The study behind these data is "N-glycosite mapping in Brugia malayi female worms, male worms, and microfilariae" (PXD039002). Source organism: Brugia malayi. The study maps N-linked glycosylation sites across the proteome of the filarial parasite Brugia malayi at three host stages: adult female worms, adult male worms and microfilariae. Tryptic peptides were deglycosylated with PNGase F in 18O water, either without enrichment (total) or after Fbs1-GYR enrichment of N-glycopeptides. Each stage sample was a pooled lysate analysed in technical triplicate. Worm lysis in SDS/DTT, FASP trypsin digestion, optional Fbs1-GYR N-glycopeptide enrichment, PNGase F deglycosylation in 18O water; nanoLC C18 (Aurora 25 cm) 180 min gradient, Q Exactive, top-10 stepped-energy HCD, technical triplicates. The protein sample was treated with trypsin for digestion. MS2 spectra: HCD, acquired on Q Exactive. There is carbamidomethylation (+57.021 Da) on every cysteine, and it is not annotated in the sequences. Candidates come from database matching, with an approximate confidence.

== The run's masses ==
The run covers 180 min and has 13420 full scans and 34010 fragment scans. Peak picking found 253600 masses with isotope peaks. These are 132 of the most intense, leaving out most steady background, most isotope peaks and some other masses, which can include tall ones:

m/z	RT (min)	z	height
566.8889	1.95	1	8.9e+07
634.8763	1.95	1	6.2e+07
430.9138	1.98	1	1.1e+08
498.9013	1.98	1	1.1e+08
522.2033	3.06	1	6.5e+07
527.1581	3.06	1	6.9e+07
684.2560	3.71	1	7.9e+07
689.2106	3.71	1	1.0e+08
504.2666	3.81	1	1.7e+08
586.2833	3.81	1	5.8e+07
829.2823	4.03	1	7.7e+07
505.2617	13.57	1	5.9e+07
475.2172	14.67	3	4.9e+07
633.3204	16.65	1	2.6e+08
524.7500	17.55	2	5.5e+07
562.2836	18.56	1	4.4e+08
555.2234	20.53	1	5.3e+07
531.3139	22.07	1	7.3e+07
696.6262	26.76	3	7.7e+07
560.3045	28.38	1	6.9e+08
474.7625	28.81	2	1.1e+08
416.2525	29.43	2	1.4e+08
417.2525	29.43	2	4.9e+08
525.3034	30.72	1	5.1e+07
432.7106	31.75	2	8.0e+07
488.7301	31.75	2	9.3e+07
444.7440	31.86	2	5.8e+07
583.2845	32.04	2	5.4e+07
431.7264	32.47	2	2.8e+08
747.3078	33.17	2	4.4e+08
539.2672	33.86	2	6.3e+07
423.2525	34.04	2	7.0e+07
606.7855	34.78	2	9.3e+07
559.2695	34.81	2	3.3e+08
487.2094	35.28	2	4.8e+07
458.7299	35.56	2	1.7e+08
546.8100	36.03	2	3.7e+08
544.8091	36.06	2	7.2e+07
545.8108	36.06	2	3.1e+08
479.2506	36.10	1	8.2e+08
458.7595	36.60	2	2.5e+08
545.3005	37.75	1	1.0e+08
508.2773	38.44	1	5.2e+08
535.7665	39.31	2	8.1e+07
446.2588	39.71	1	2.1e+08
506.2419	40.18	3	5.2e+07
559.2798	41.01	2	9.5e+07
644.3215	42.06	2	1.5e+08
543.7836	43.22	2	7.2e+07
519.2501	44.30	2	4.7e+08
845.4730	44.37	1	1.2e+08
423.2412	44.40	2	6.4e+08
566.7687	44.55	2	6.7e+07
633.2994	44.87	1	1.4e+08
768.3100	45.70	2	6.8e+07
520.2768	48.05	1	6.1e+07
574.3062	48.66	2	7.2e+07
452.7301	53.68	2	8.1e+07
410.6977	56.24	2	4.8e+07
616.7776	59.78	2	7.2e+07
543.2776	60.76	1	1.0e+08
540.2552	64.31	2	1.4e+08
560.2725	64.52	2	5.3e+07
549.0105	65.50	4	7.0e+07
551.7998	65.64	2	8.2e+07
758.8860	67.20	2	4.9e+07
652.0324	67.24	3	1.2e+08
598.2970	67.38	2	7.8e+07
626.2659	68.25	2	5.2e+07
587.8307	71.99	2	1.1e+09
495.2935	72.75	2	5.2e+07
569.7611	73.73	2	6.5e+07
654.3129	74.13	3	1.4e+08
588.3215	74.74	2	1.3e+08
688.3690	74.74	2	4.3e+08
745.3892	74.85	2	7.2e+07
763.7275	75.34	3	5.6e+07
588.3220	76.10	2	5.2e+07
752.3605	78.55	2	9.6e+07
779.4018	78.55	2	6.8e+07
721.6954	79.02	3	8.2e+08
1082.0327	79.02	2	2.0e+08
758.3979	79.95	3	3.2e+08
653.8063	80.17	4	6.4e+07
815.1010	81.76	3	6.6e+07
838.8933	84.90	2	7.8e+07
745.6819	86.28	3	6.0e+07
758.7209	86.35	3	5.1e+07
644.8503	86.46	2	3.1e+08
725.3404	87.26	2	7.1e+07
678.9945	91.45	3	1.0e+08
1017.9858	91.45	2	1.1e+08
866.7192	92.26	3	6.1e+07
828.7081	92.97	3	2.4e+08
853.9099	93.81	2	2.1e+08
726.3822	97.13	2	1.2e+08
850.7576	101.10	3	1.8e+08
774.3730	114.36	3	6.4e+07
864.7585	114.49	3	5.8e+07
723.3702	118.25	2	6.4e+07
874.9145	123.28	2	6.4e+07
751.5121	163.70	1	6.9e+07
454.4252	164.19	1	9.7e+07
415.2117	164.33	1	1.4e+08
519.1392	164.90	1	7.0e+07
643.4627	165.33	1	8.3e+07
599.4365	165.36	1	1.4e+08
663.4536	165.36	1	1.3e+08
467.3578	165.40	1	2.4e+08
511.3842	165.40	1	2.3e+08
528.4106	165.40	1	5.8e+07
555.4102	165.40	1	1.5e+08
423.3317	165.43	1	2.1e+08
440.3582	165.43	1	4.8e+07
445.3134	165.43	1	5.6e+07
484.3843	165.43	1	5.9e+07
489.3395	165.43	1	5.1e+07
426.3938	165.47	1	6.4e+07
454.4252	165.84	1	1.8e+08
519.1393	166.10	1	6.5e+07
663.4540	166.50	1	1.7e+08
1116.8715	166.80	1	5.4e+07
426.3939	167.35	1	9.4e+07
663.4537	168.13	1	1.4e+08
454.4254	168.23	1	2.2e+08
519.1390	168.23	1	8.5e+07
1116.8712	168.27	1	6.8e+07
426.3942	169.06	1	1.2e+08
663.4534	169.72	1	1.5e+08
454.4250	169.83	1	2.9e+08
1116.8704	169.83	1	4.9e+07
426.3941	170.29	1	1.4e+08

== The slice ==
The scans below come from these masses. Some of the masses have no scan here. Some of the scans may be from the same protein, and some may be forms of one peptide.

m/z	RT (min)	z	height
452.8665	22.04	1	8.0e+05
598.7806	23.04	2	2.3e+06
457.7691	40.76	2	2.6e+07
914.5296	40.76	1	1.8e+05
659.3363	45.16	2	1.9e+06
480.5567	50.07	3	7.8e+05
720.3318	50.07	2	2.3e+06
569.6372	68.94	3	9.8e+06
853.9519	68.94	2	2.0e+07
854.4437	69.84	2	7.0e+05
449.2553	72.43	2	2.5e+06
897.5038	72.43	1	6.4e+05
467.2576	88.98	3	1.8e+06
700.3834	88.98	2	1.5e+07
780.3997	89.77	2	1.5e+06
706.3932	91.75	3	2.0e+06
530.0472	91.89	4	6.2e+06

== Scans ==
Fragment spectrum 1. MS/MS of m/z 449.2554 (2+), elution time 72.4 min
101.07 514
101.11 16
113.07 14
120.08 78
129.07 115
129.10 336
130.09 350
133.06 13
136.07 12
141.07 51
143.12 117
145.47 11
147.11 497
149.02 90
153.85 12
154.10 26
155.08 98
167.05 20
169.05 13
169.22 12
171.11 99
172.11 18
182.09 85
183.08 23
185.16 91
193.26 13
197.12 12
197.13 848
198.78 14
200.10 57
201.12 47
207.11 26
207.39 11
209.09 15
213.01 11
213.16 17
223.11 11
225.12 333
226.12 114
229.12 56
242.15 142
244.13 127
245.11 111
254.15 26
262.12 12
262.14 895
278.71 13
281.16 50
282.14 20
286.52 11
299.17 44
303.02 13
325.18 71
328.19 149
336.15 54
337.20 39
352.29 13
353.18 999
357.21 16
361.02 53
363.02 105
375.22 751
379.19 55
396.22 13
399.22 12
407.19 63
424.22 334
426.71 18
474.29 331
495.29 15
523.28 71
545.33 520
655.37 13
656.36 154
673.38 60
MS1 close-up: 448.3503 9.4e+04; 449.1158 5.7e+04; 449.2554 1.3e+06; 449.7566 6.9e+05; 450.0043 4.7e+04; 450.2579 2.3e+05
What it could be:
#1 [Gln->pyro-Glu]-QLQAVIDK (very high, 99%)
Source protein: Triosephosphate isomerase (bma-tpi-1, A0A0J9YA50)
Fragment annotation: b3+ = 353.18, y2+ = 262.14, a2+ = 197.13, y3+ = 375.22, y5+ = 545.33, Imm-Q = 101.07, y1+ = 147.11, y1-NH3+ = 130.09, y1-H2O+ = 129.10, b4+ = 424.22, b2+ = 225.12, y4+ = 474.29, y6-NH3+ = 656.36, y6-H2O++ = 328.19, internal LQ = 242.15, y2-H2O+ = 244.13, internal AV-CO = 143.12, y2-NH3+ = 245.11, internal AV = 171.11, internal VI-CO = 185.16, b5+ = 523.28, a3+ = 325.18, b4-NH3+ = 407.19, y6+ = 673.38, internal QA = 200.10, internal ID = 229.12, b3-NH3+ = 336.15, internal ID-CO = 201.12, internal QAV = 299.17, y6++ = 337.20, b2-H2O+ = 207.11, internal QA-CO = 172.11, internal VI = 213.16, Imm-K = 101.11, y3-H2O+ = 357.21, a5+ = 495.29, y6-H2O+ = 655.37, a4+ = 396.22, internal AVID = 399.22

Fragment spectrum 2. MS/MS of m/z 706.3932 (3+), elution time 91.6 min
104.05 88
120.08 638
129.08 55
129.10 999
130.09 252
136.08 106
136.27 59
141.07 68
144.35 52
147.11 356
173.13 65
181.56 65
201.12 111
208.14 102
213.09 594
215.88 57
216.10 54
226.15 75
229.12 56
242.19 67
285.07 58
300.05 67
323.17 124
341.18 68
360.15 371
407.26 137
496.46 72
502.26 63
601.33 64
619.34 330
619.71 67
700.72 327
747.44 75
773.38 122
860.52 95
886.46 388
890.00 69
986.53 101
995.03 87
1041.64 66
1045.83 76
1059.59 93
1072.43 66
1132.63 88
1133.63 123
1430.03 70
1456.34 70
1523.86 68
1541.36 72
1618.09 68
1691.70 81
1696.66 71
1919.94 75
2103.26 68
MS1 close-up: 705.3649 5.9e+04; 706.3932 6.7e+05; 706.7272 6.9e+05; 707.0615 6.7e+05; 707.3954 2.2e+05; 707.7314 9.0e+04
What it could be:
#1 KPDIDGFLVGGASLKPDFIK (very high, 99%)
Source protein: Triosephosphate isomerase (bma-tpi-1, A0A0J9YA50)
Fragment annotation: y1-H2O+ = 129.10, Imm-F = 120.08, internal PD = 213.09, b8+ = 886.46, internal PDF = 360.15, y1+ = 147.11, y5+ = 619.34, parent-NH3+++ = 700.72, y1-NH3+ = 130.09, y3+ = 407.26, b3-H2O+ = 323.17, y11+ isotope = 1133.63, b7+ = 773.38, internal SL = 201.12, b2-H2O+ = 208.14, y7+ = 860.52, y11+ = 1132.63, y19++ = 995.03, b2+ = 226.15, y6+ = 747.44, b3+ = 341.18, y2-H2O+ = 242.19, internal SL-CO = 173.13, y5-H2O+ = 601.33, internal DI = 229.12, internal GAS = 216.10

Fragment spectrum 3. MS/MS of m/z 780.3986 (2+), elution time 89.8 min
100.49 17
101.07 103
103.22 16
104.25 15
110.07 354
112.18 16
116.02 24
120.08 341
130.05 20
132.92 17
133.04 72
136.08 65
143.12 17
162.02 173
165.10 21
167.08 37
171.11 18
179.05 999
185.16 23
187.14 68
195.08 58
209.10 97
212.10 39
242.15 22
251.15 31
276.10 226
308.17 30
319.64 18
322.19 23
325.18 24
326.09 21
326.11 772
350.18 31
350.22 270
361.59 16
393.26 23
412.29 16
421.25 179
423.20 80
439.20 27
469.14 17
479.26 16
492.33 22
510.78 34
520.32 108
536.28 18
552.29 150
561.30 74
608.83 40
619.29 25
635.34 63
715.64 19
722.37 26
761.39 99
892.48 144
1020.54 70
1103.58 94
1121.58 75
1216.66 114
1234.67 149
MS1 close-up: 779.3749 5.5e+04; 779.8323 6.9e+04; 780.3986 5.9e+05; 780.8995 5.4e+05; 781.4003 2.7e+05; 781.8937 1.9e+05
What it could be:
#1 VLHAVDSGLQTIFC (very high, 99%)
Source protein: Triosephosphate isomerase (bma-tpi-1, A0A0J9YA50)
Fragment annotation: y1+ = 179.05, y2+ = 326.11, Imm-H = 110.07, Imm-F = 120.08, b3+ = 350.22, b4+ = 421.25, b11-H2O++ = 552.29, b12+ = 1234.67, b9+ = 892.48, b12-H2O+ = 1216.66, b5+ = 520.32, Imm-Q = 101.07, b8-H2O+ = 761.39, internal HA = 209.10, b11-H2O+ = 1103.58, internal HAVD = 423.20, b11+ = 1121.58, b11++ = 561.30, Imm-C(cam) = 133.04, b10+ = 1020.54, b6+ = 635.34, b12-H2O++ = 608.83, b10++ = 510.78, internal LH = 251.15, internal HAV = 308.17, y3+ = 439.20, b7+ = 722.37, a4+ = 393.26, a2+ = 185.16, internal LHA = 322.19, a5+ = 492.33, internal LQ = 242.15, internal AV = 171.11, internal AV-CO = 143.12

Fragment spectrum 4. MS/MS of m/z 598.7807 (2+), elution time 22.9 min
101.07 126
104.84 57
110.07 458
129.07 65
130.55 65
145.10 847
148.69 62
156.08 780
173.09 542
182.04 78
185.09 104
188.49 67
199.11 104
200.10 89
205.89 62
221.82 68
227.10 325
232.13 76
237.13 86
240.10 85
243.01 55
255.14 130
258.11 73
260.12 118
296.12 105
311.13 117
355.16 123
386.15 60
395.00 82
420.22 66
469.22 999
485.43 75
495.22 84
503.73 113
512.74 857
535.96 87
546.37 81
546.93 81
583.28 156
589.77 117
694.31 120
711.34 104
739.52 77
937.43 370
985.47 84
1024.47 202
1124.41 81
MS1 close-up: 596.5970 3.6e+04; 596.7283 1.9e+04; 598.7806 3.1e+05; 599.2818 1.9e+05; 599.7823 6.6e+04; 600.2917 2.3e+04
What it could be:
#1 TASPEQAQEVH (very high, 99%)
Source protein: Triosephosphate isomerase (bma-tpi-1, A0A0J9YA50)
Fragment annotation: y8++ = 469.22, y9++ = 512.74, a2+ = 145.10, y1+ = 156.08, b2+ = 173.09, Imm-H = 110.07, y8+ = 937.43, internal PE = 227.10, y9+ = 1024.47, y5+ = 583.28, y2+ = 255.14, Imm-Q = 101.07, internal PEQ = 355.16, y6-NH3+ = 694.31, b3+ = 260.12, parent-H2O++ = 589.77, y9-H2O++ = 503.73, internal SP = 185.09, internal PE-CO = 199.11, y6+ = 711.34, internal QA = 200.10, y2-H2O+ = 237.13, internal EQ-H2O = 240.10, y4-NH3+ = 495.22, a3+ = 232.13, internal EQ = 258.11

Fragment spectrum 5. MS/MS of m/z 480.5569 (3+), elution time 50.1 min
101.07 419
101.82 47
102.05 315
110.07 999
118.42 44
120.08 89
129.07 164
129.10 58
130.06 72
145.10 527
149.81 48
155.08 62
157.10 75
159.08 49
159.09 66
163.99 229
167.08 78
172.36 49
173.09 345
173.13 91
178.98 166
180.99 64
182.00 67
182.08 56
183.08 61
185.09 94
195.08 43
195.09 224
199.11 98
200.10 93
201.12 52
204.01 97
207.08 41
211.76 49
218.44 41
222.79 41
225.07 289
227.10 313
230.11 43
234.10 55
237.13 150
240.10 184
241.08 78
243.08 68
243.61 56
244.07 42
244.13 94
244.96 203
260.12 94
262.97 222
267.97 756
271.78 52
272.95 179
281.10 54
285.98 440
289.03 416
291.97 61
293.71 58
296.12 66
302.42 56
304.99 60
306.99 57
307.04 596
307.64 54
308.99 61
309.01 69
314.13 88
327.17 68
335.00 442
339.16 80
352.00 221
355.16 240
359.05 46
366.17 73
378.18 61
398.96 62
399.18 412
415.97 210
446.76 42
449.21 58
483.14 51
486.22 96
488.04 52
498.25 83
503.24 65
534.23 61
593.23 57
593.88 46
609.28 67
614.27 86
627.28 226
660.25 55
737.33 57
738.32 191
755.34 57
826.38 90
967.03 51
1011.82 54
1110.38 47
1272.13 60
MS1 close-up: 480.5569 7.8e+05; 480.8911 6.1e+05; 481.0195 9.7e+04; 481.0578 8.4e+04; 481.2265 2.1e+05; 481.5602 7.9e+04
Against scan 4, the neutral mass is about 243.10 Da heavier. Shared peaks include that scan's b2+ and b3+. Shifted by that mass: that scan's y1+ to 399.18 (y3+ here), y2+ to 498.25 (y4+ here), y5+ to 826.38 (y7+ here).
What it could be:
#1 TASPEQAQEVHGW (very high, 99%)
Source protein: Triosephosphate isomerase (bma-tpi-1, A0A0J9YA50)
Fragment annotation: Imm-H = 110.07, a2+ = 145.10, Imm-Q = 101.07, y3+ = 399.18, b2+ = 173.09, Imm-E = 102.05, internal PEQ = 355.16, y5+ = 627.28, y6-NH3+ = 738.32, b5+ = 486.22, b3+ = 260.12, y7+ = 826.38, internal SPE = 314.13, b6+ = 614.27, y4+ = 498.25, b4-H2O+ = 339.16, internal EVH = 366.17, y5-H2O+ = 609.28, Imm-W = 159.09, internal SPE-H2O = 296.12, b2-H2O+ = 155.08, y6++ = 378.18, y6+ = 755.34, y6-H2O+ = 737.33

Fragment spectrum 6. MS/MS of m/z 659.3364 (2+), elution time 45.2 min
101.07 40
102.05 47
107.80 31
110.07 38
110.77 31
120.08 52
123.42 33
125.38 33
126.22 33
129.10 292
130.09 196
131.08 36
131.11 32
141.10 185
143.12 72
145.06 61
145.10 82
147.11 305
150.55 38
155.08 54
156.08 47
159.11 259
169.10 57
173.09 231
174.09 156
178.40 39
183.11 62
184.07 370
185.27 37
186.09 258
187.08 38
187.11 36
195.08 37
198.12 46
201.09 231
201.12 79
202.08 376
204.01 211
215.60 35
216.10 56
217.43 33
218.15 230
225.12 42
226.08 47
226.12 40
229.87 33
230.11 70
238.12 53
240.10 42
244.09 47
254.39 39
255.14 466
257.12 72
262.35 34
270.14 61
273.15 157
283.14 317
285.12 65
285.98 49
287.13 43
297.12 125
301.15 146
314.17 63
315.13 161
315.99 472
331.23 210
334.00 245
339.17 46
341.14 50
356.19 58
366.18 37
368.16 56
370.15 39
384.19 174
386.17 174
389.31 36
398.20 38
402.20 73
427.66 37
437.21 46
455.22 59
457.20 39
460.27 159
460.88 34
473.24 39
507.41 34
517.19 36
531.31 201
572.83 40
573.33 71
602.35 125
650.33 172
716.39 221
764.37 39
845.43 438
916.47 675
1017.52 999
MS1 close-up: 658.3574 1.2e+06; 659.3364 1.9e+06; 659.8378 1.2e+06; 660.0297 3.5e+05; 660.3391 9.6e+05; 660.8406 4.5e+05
What it could be:
#1 GGSVTAENAAELAK (very high, 99%)
Source protein: Triosephosphate isomerase (bma-tpi-1, A0A0J9YA50)
Fragment annotation: y10+ = 1017.52, y9+ = 916.47, y8+ = 845.43, b3+ = 202.08, b3-H2O+ = 184.07, b4-H2O+ = 283.14, y1+ = 147.11, y1-H2O+ = 129.10, internal SV-CO = 159.11, internal NA = 186.09, internal TA = 173.09, internal AE = 201.09, y2+ = 218.15, y7+ = 716.39, y3+ = 331.23, y5+ = 531.31, y1-NH3+ = 130.09, internal AENA = 386.17, b5-H2O+ = 384.19, parent-H2O++ = 650.33, internal AEN = 315.13, y4+ = 460.27, a4+ = 273.15, a3+ = 174.09, b4+ = 301.15, internal AEN-H2O = 297.12, y6+ = 602.35, internal TA-CO = 145.10, y2-NH3+ = 201.12, b5+ = 402.20, internal NAA = 257.12, internal AEL = 314.17, internal GS = 145.06, b6-H2O+ = 455.22, internal SV-H2O = 169.10, internal EN-CO = 216.10, internal TA-H2O = 155.08, internal EN = 244.09, Imm-E = 102.05, internal EN-H2O = 226.08, b6+ = 473.24, internal SV = 187.11

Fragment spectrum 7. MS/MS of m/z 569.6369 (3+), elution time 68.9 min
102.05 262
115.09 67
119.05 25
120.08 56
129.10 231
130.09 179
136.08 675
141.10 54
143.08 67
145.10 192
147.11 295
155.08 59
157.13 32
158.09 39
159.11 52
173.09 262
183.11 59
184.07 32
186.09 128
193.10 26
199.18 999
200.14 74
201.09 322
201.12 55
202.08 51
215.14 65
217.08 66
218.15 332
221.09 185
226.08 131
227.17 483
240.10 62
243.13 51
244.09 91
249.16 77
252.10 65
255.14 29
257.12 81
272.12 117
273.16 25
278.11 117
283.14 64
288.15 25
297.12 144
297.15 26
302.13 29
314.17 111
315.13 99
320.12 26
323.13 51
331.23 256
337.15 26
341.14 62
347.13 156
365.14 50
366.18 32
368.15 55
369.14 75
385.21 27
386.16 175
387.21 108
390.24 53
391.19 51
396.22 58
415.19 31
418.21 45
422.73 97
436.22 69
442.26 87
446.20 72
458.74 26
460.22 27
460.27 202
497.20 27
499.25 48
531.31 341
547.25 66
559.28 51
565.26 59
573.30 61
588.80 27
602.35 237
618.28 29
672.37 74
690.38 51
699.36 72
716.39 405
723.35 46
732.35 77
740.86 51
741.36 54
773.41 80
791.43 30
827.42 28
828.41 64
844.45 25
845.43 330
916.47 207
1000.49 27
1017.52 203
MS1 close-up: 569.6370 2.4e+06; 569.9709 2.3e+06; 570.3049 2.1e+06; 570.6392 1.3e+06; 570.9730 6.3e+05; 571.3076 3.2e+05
Relative to scan 6, this peptide measures about 389.23 Da heavier. The peaks in common include that scan's y3+, y4+, y5+, y6+, y7+, y8+, y9+ and y10+. Moved by the same mass: that scan's b4+ to 690.38 (b7+ here), b5+ to 791.43 (b8+ here).
What it could be:
#1 ILYGGSVTAENAAELAK (very high, 99%)
Source protein: Triosephosphate isomerase (bma-tpi-1, A0A0J9YA50)
Fragment annotation: a2+ = 199.18, Imm-Y = 136.08, b2+ = 227.17, y7+ = 716.39, y5+ = 531.31, y2+ = 218.15, y8+ = 845.43, internal AE = 201.09, y1+ = 147.11, Imm-E = 102.05, internal TA = 173.09, y3+ = 331.23, y6+ = 602.35, y1-H2O+ = 129.10, y9+ = 916.47, y10+ = 1017.52, y4+ = 460.27, internal TA-CO = 145.10, internal YG = 221.09, y1-NH3+ = 130.09, internal AENA = 386.16, internal AEN-H2O = 297.12, internal EN-H2O = 226.08, internal NA = 186.09, internal AAE = 272.12, internal YGG = 278.11, internal AEL = 314.17, internal AEN = 315.13, internal EN = 244.09, y4-H2O+ = 442.26, internal NAA = 257.12, b8-H2O+ = 773.41, y15-NH3++ = 732.35, y2-H2O+ = 200.14, b7-H2O+ = 672.37, y7-NH3+ = 699.36, internal AA = 143.08, internal AA-CO = 115.09, internal EL-CO = 215.14, y8-NH3+ = 828.41, b6-H2O+ = 573.30, internal TA-H2O = 155.08, y2-NH3+ = 201.12, y15++ isotope = 741.36, b3+ = 390.24, internal GGS = 202.08, internal EL = 243.13, y15++ = 740.86, internal LYGG = 391.19, b7+ = 690.38, internal YGGS = 365.14, internal NA-CO = 158.09, internal GGS-H2O = 184.07, b8+ = 791.43, internal TAE = 302.13, y8-H2O+ = 827.42, internal AAEL = 385.21, y10-NH3+ = 1000.49, y9++ = 458.74, internal YG-CO = 193.10, internal SVT = 288.15, b9-H2O+ = 844.45

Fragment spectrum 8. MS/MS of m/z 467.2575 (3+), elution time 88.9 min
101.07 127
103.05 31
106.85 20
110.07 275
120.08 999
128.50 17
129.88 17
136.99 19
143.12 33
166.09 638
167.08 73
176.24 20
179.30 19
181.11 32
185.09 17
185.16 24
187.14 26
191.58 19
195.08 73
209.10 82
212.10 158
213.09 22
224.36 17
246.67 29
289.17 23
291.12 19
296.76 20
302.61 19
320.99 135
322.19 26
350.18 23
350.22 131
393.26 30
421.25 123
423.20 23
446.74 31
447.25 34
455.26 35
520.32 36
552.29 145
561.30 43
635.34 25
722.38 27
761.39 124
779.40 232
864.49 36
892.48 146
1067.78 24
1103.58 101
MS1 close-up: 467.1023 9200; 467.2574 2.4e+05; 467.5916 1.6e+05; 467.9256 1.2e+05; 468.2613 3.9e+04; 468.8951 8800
Compared with scan 3, this peptide measures about 160.03 Da lighter. Recurring here: scan 3's b3+, b4+, b5+, b6+, b7+, b9+ and b11++. Shifted by that mass: scan 3's y2+ to 166.09 (y1+ here).
What it could be:
#1 VLHAVDSGLQTIF (very high, 99%)
Source protein: Triosephosphate isomerase (bma-tpi-1, A0A0J9YA50)
Fragment annotation: Imm-F = 120.08, y1+ = 166.09, Imm-H = 110.07, b8+ = 779.40, b9+ = 892.48, b11-H2O++ = 552.29, b3+ = 350.22, Imm-Q = 101.07, b8-H2O+ = 761.39, b4+ = 421.25, b11-H2O+ = 1103.58, internal HA = 209.10, b11++ = 561.30, a9+ = 864.49, b5+ = 520.32, b9++ isotope = 447.25, internal HA-CO = 181.11, b9++ = 446.74, a4+ = 393.26, b7+ = 722.38, internal LHA = 322.19, b6+ = 635.34, a2+ = 185.16, internal HAVD = 423.20

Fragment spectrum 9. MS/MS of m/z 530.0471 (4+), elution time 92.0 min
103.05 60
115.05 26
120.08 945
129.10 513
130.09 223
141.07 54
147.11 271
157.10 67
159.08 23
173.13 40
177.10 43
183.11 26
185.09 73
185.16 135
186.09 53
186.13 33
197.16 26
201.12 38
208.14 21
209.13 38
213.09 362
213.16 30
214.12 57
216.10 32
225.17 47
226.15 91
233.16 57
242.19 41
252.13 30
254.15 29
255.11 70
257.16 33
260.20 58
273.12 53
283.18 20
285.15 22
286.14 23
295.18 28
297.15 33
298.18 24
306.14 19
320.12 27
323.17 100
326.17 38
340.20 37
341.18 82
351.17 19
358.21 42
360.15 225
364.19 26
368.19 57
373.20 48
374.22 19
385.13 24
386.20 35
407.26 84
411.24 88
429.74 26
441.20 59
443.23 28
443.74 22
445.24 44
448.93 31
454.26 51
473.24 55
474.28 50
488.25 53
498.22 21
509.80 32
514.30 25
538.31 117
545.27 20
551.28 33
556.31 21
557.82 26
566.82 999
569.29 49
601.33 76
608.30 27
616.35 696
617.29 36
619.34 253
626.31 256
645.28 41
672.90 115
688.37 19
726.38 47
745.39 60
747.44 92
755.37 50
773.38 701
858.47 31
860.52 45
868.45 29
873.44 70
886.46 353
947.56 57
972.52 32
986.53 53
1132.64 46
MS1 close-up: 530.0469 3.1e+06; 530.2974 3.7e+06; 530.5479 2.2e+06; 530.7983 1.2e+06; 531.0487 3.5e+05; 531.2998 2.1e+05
Same neutral mass as scan 2, at another charge and at about the same time. The peaks in common include that scan's b7+, b8+, y1+, y3+, y5+, y6+, y7+ and y11+.
What it could be:
#1 KPDIDGFLVGGASLKPDFIK (very high, 99%)
Source protein: Triosephosphate isomerase (bma-tpi-1, A0A0J9YA50)
Fragment annotation: y11++ = 566.82, Imm-F = 120.08, b7+ = 773.38, y12++ = 616.35, y1-H2O+ = 129.10, internal PD = 213.09, b8+ = 886.46, y1+ = 147.11, b6+ = 626.31, y5+ = 619.34, internal PDF = 360.15, y1-NH3+ = 130.09, internal LV-CO = 185.16, y10++ = 538.31, y13++ = 672.90, b3-H2O+ = 323.17, y6+ = 747.44, b2+ = 226.15, y12+++ = 411.24, y3+ = 407.26, b3+ = 341.18, y5-H2O+ = 601.33, internal PD-CO = 185.09, internal VG = 157.10, a7+ = 745.39, internal PDID = 441.20, y2+ = 260.20, y8+ = 947.56, internal VGG = 214.12, internal PDFI = 473.24, internal AS-H2O = 141.07, y19-NH3++ = 986.53, internal GGAS = 273.12, internal KPDF = 488.25, internal GGA = 186.09, b4+ = 454.26, b7-H2O+ = 755.37, y8++ = 474.28, b5+ = 569.29, y11+ = 1132.64, y7+ = 860.52, internal PDIDGF = 645.28, y2-H2O+ = 242.19, internal SL-CO = 173.13, internal SL = 201.12, b2-NH3+ = 209.13, internal PDI = 326.17, b5-H2O+ = 551.28, internal GAS = 216.10, y9++ = 509.80, a8+ = 858.47, y13+++ = 448.93, internal LV = 213.16, b8-H2O+ = 868.45, b6-H2O+ = 608.30, internal DGF = 320.12, internal SL-H2O = 183.11, internal GG = 115.05, y11-H2O++ = 557.82, internal AS = 159.08, internal IDG = 286.14, b8++ = 443.74, internal VGGA = 285.15, b2-H2O+ = 208.14, internal PDIDG = 498.22, y6++ = 374.22

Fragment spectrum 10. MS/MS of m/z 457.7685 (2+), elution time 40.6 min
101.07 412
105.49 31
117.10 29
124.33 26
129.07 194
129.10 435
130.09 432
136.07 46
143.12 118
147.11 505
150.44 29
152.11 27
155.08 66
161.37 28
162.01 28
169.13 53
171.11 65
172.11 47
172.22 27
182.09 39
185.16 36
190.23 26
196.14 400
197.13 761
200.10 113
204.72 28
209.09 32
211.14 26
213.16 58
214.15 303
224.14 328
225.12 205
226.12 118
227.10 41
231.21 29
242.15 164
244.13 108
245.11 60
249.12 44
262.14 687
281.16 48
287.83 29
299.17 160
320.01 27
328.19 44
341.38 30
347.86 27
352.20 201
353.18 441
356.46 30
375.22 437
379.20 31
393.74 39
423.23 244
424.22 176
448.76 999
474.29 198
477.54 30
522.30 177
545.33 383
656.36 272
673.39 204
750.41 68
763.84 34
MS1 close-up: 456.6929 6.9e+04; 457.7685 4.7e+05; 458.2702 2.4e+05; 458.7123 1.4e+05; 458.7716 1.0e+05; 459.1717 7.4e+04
Against scan 1, the neutral mass is about 17.03 Da heavier. Recurring here: scan 1's y1+, y2+, y3+, y4+, y5+ and y6+. Moved by the same mass: that scan's b2+ to 242.15.
What it could be:
#1 QLQAVIDK (very high, 99%)
Source protein: Triosephosphate isomerase (bma-tpi-1, A0A0J9YA50)
Fragment annotation: parent-H2O++ = 448.76, y2+ = 262.14, y1+ = 147.11, b3-NH3+ = 353.18, y3+ = 375.22, y1-H2O+ = 129.10, y1-NH3+ = 130.09, a1+ = 101.07, y5+ = 545.33, b2-H2O+ = 224.14, a2+ = 214.15, y6-NH3+ = 656.36, b4-H2O+ = 423.23, b2-NH3+ = 225.12, y6+ = 673.39, b3-H2O+ = 352.20, y4+ = 474.29, b5-H2O+ = 522.30, b4-NH3+ = 424.22, b2+ = 242.15, internal QAV = 299.17, internal AV-CO = 143.12, internal QA = 200.10, y2-H2O+ = 244.13, b7-H2O+ = 750.41, internal AV = 171.11, y2-NH3+ = 245.11, internal VI = 213.16, internal QA-CO = 172.11, y6-H2O++ = 328.19, y7++ = 393.74, internal VI-CO = 185.16

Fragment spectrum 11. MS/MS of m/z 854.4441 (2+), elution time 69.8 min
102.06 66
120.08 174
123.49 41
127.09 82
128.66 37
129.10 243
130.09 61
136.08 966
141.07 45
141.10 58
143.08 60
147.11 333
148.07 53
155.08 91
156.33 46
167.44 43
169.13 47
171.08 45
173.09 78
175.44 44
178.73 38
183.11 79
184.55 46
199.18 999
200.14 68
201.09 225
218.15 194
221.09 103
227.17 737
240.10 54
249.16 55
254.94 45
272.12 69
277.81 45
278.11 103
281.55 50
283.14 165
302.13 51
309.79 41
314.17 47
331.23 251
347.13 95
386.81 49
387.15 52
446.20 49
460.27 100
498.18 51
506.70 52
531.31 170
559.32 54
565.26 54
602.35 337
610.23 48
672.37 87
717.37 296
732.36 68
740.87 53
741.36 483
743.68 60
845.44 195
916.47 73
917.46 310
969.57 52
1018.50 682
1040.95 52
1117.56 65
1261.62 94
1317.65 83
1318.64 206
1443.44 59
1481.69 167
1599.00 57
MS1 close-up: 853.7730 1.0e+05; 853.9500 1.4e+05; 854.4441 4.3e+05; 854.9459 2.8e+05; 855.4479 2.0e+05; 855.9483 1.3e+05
Against scan 7, this peptide measures about 0.98 Da heavier. Shared peaks include scan 7's b2+, y1+, y2+, y3+, y4+, y5+ and y6+. Moved by the same mass, divided by the ion's charge: scan 7's y7+ to 717.37, y9+ to 917.46, y10+ to 1018.50, y15++ to 741.36.
What it could be:
#1 ILYGGSVTAEN[Deamidated]AAELAK (very high, 98%)
Source protein: Triosephosphate isomerase (bma-tpi-1, A0A0J9YA50)
Fragment annotation: a2+ = 199.18, Imm-Y = 136.08, b2+ = 227.17, y10+ = 1018.50, y15++ = 741.36, y6+ = 602.35, y1+ = 147.11, y9+ = 917.46, y7+ = 717.37, y3+ = 331.23, y1-H2O+ = 129.10, internal AE = 201.09, y14+ = 1318.64, parent-H2O++ = 845.44, y2+ = 218.15, y5+ = 531.31, y15+ = 1481.69, internal YGG = 278.11, internal YG = 221.09, y4+ = 460.27, y13+ = 1261.62, internal TA-H2O = 155.08, b7-H2O+ = 672.37, internal TA = 173.09, internal AAE = 272.12, y2-H2O+ = 200.14, Imm-E = 102.06, y11+ = 1117.56, y1-NH3+ = 130.09, internal AA = 143.08, internal AEN[Deamidated]A = 387.15, internal TAE = 302.13, internal AEL = 314.17

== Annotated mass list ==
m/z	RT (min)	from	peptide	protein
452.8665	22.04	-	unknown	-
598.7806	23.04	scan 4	TASPEQAQEVH	bma-tpi-1
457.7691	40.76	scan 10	QLQAVIDK	bma-tpi-1
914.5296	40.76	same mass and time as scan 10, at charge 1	QLQAVIDK	bma-tpi-1
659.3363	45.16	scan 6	GGSVTAENAAELAK	bma-tpi-1
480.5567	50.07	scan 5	TASPEQAQEVHGW	bma-tpi-1
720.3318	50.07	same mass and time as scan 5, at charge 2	TASPEQAQEVHGW	bma-tpi-1
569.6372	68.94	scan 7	ILYGGSVTAENAAELAK	bma-tpi-1
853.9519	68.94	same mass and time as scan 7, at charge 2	ILYGGSVTAENAAELAK	bma-tpi-1
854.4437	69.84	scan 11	ILYGGSVTAEN[Deamidated]AAELAK	bma-tpi-1
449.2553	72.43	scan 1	[Gln->pyro-Glu]-QLQAVIDK	bma-tpi-1
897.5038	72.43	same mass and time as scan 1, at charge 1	[Gln->pyro-Glu]-QLQAVIDK	bma-tpi-1
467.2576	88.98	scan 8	VLHAVDSGLQTIF	bma-tpi-1
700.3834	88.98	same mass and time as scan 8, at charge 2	VLHAVDSGLQTIF	bma-tpi-1
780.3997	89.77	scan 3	VLHAVDSGLQTIFC	bma-tpi-1
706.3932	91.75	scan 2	KPDIDGFLVGGASLKPDFIK	bma-tpi-1
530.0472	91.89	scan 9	KPDIDGFLVGGASLKPDFIK	bma-tpi-1

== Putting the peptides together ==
- Scans 1, 2, 3, 4, 5, 6, 7, 8, 9, 10 and 11: 8 peptides of Triosephosphate isomerase (bma-tpi-1, A0A0J9YA50). These scans cover residues 112-125, 145-152, 174-186 and 205-241 of its 247 residues.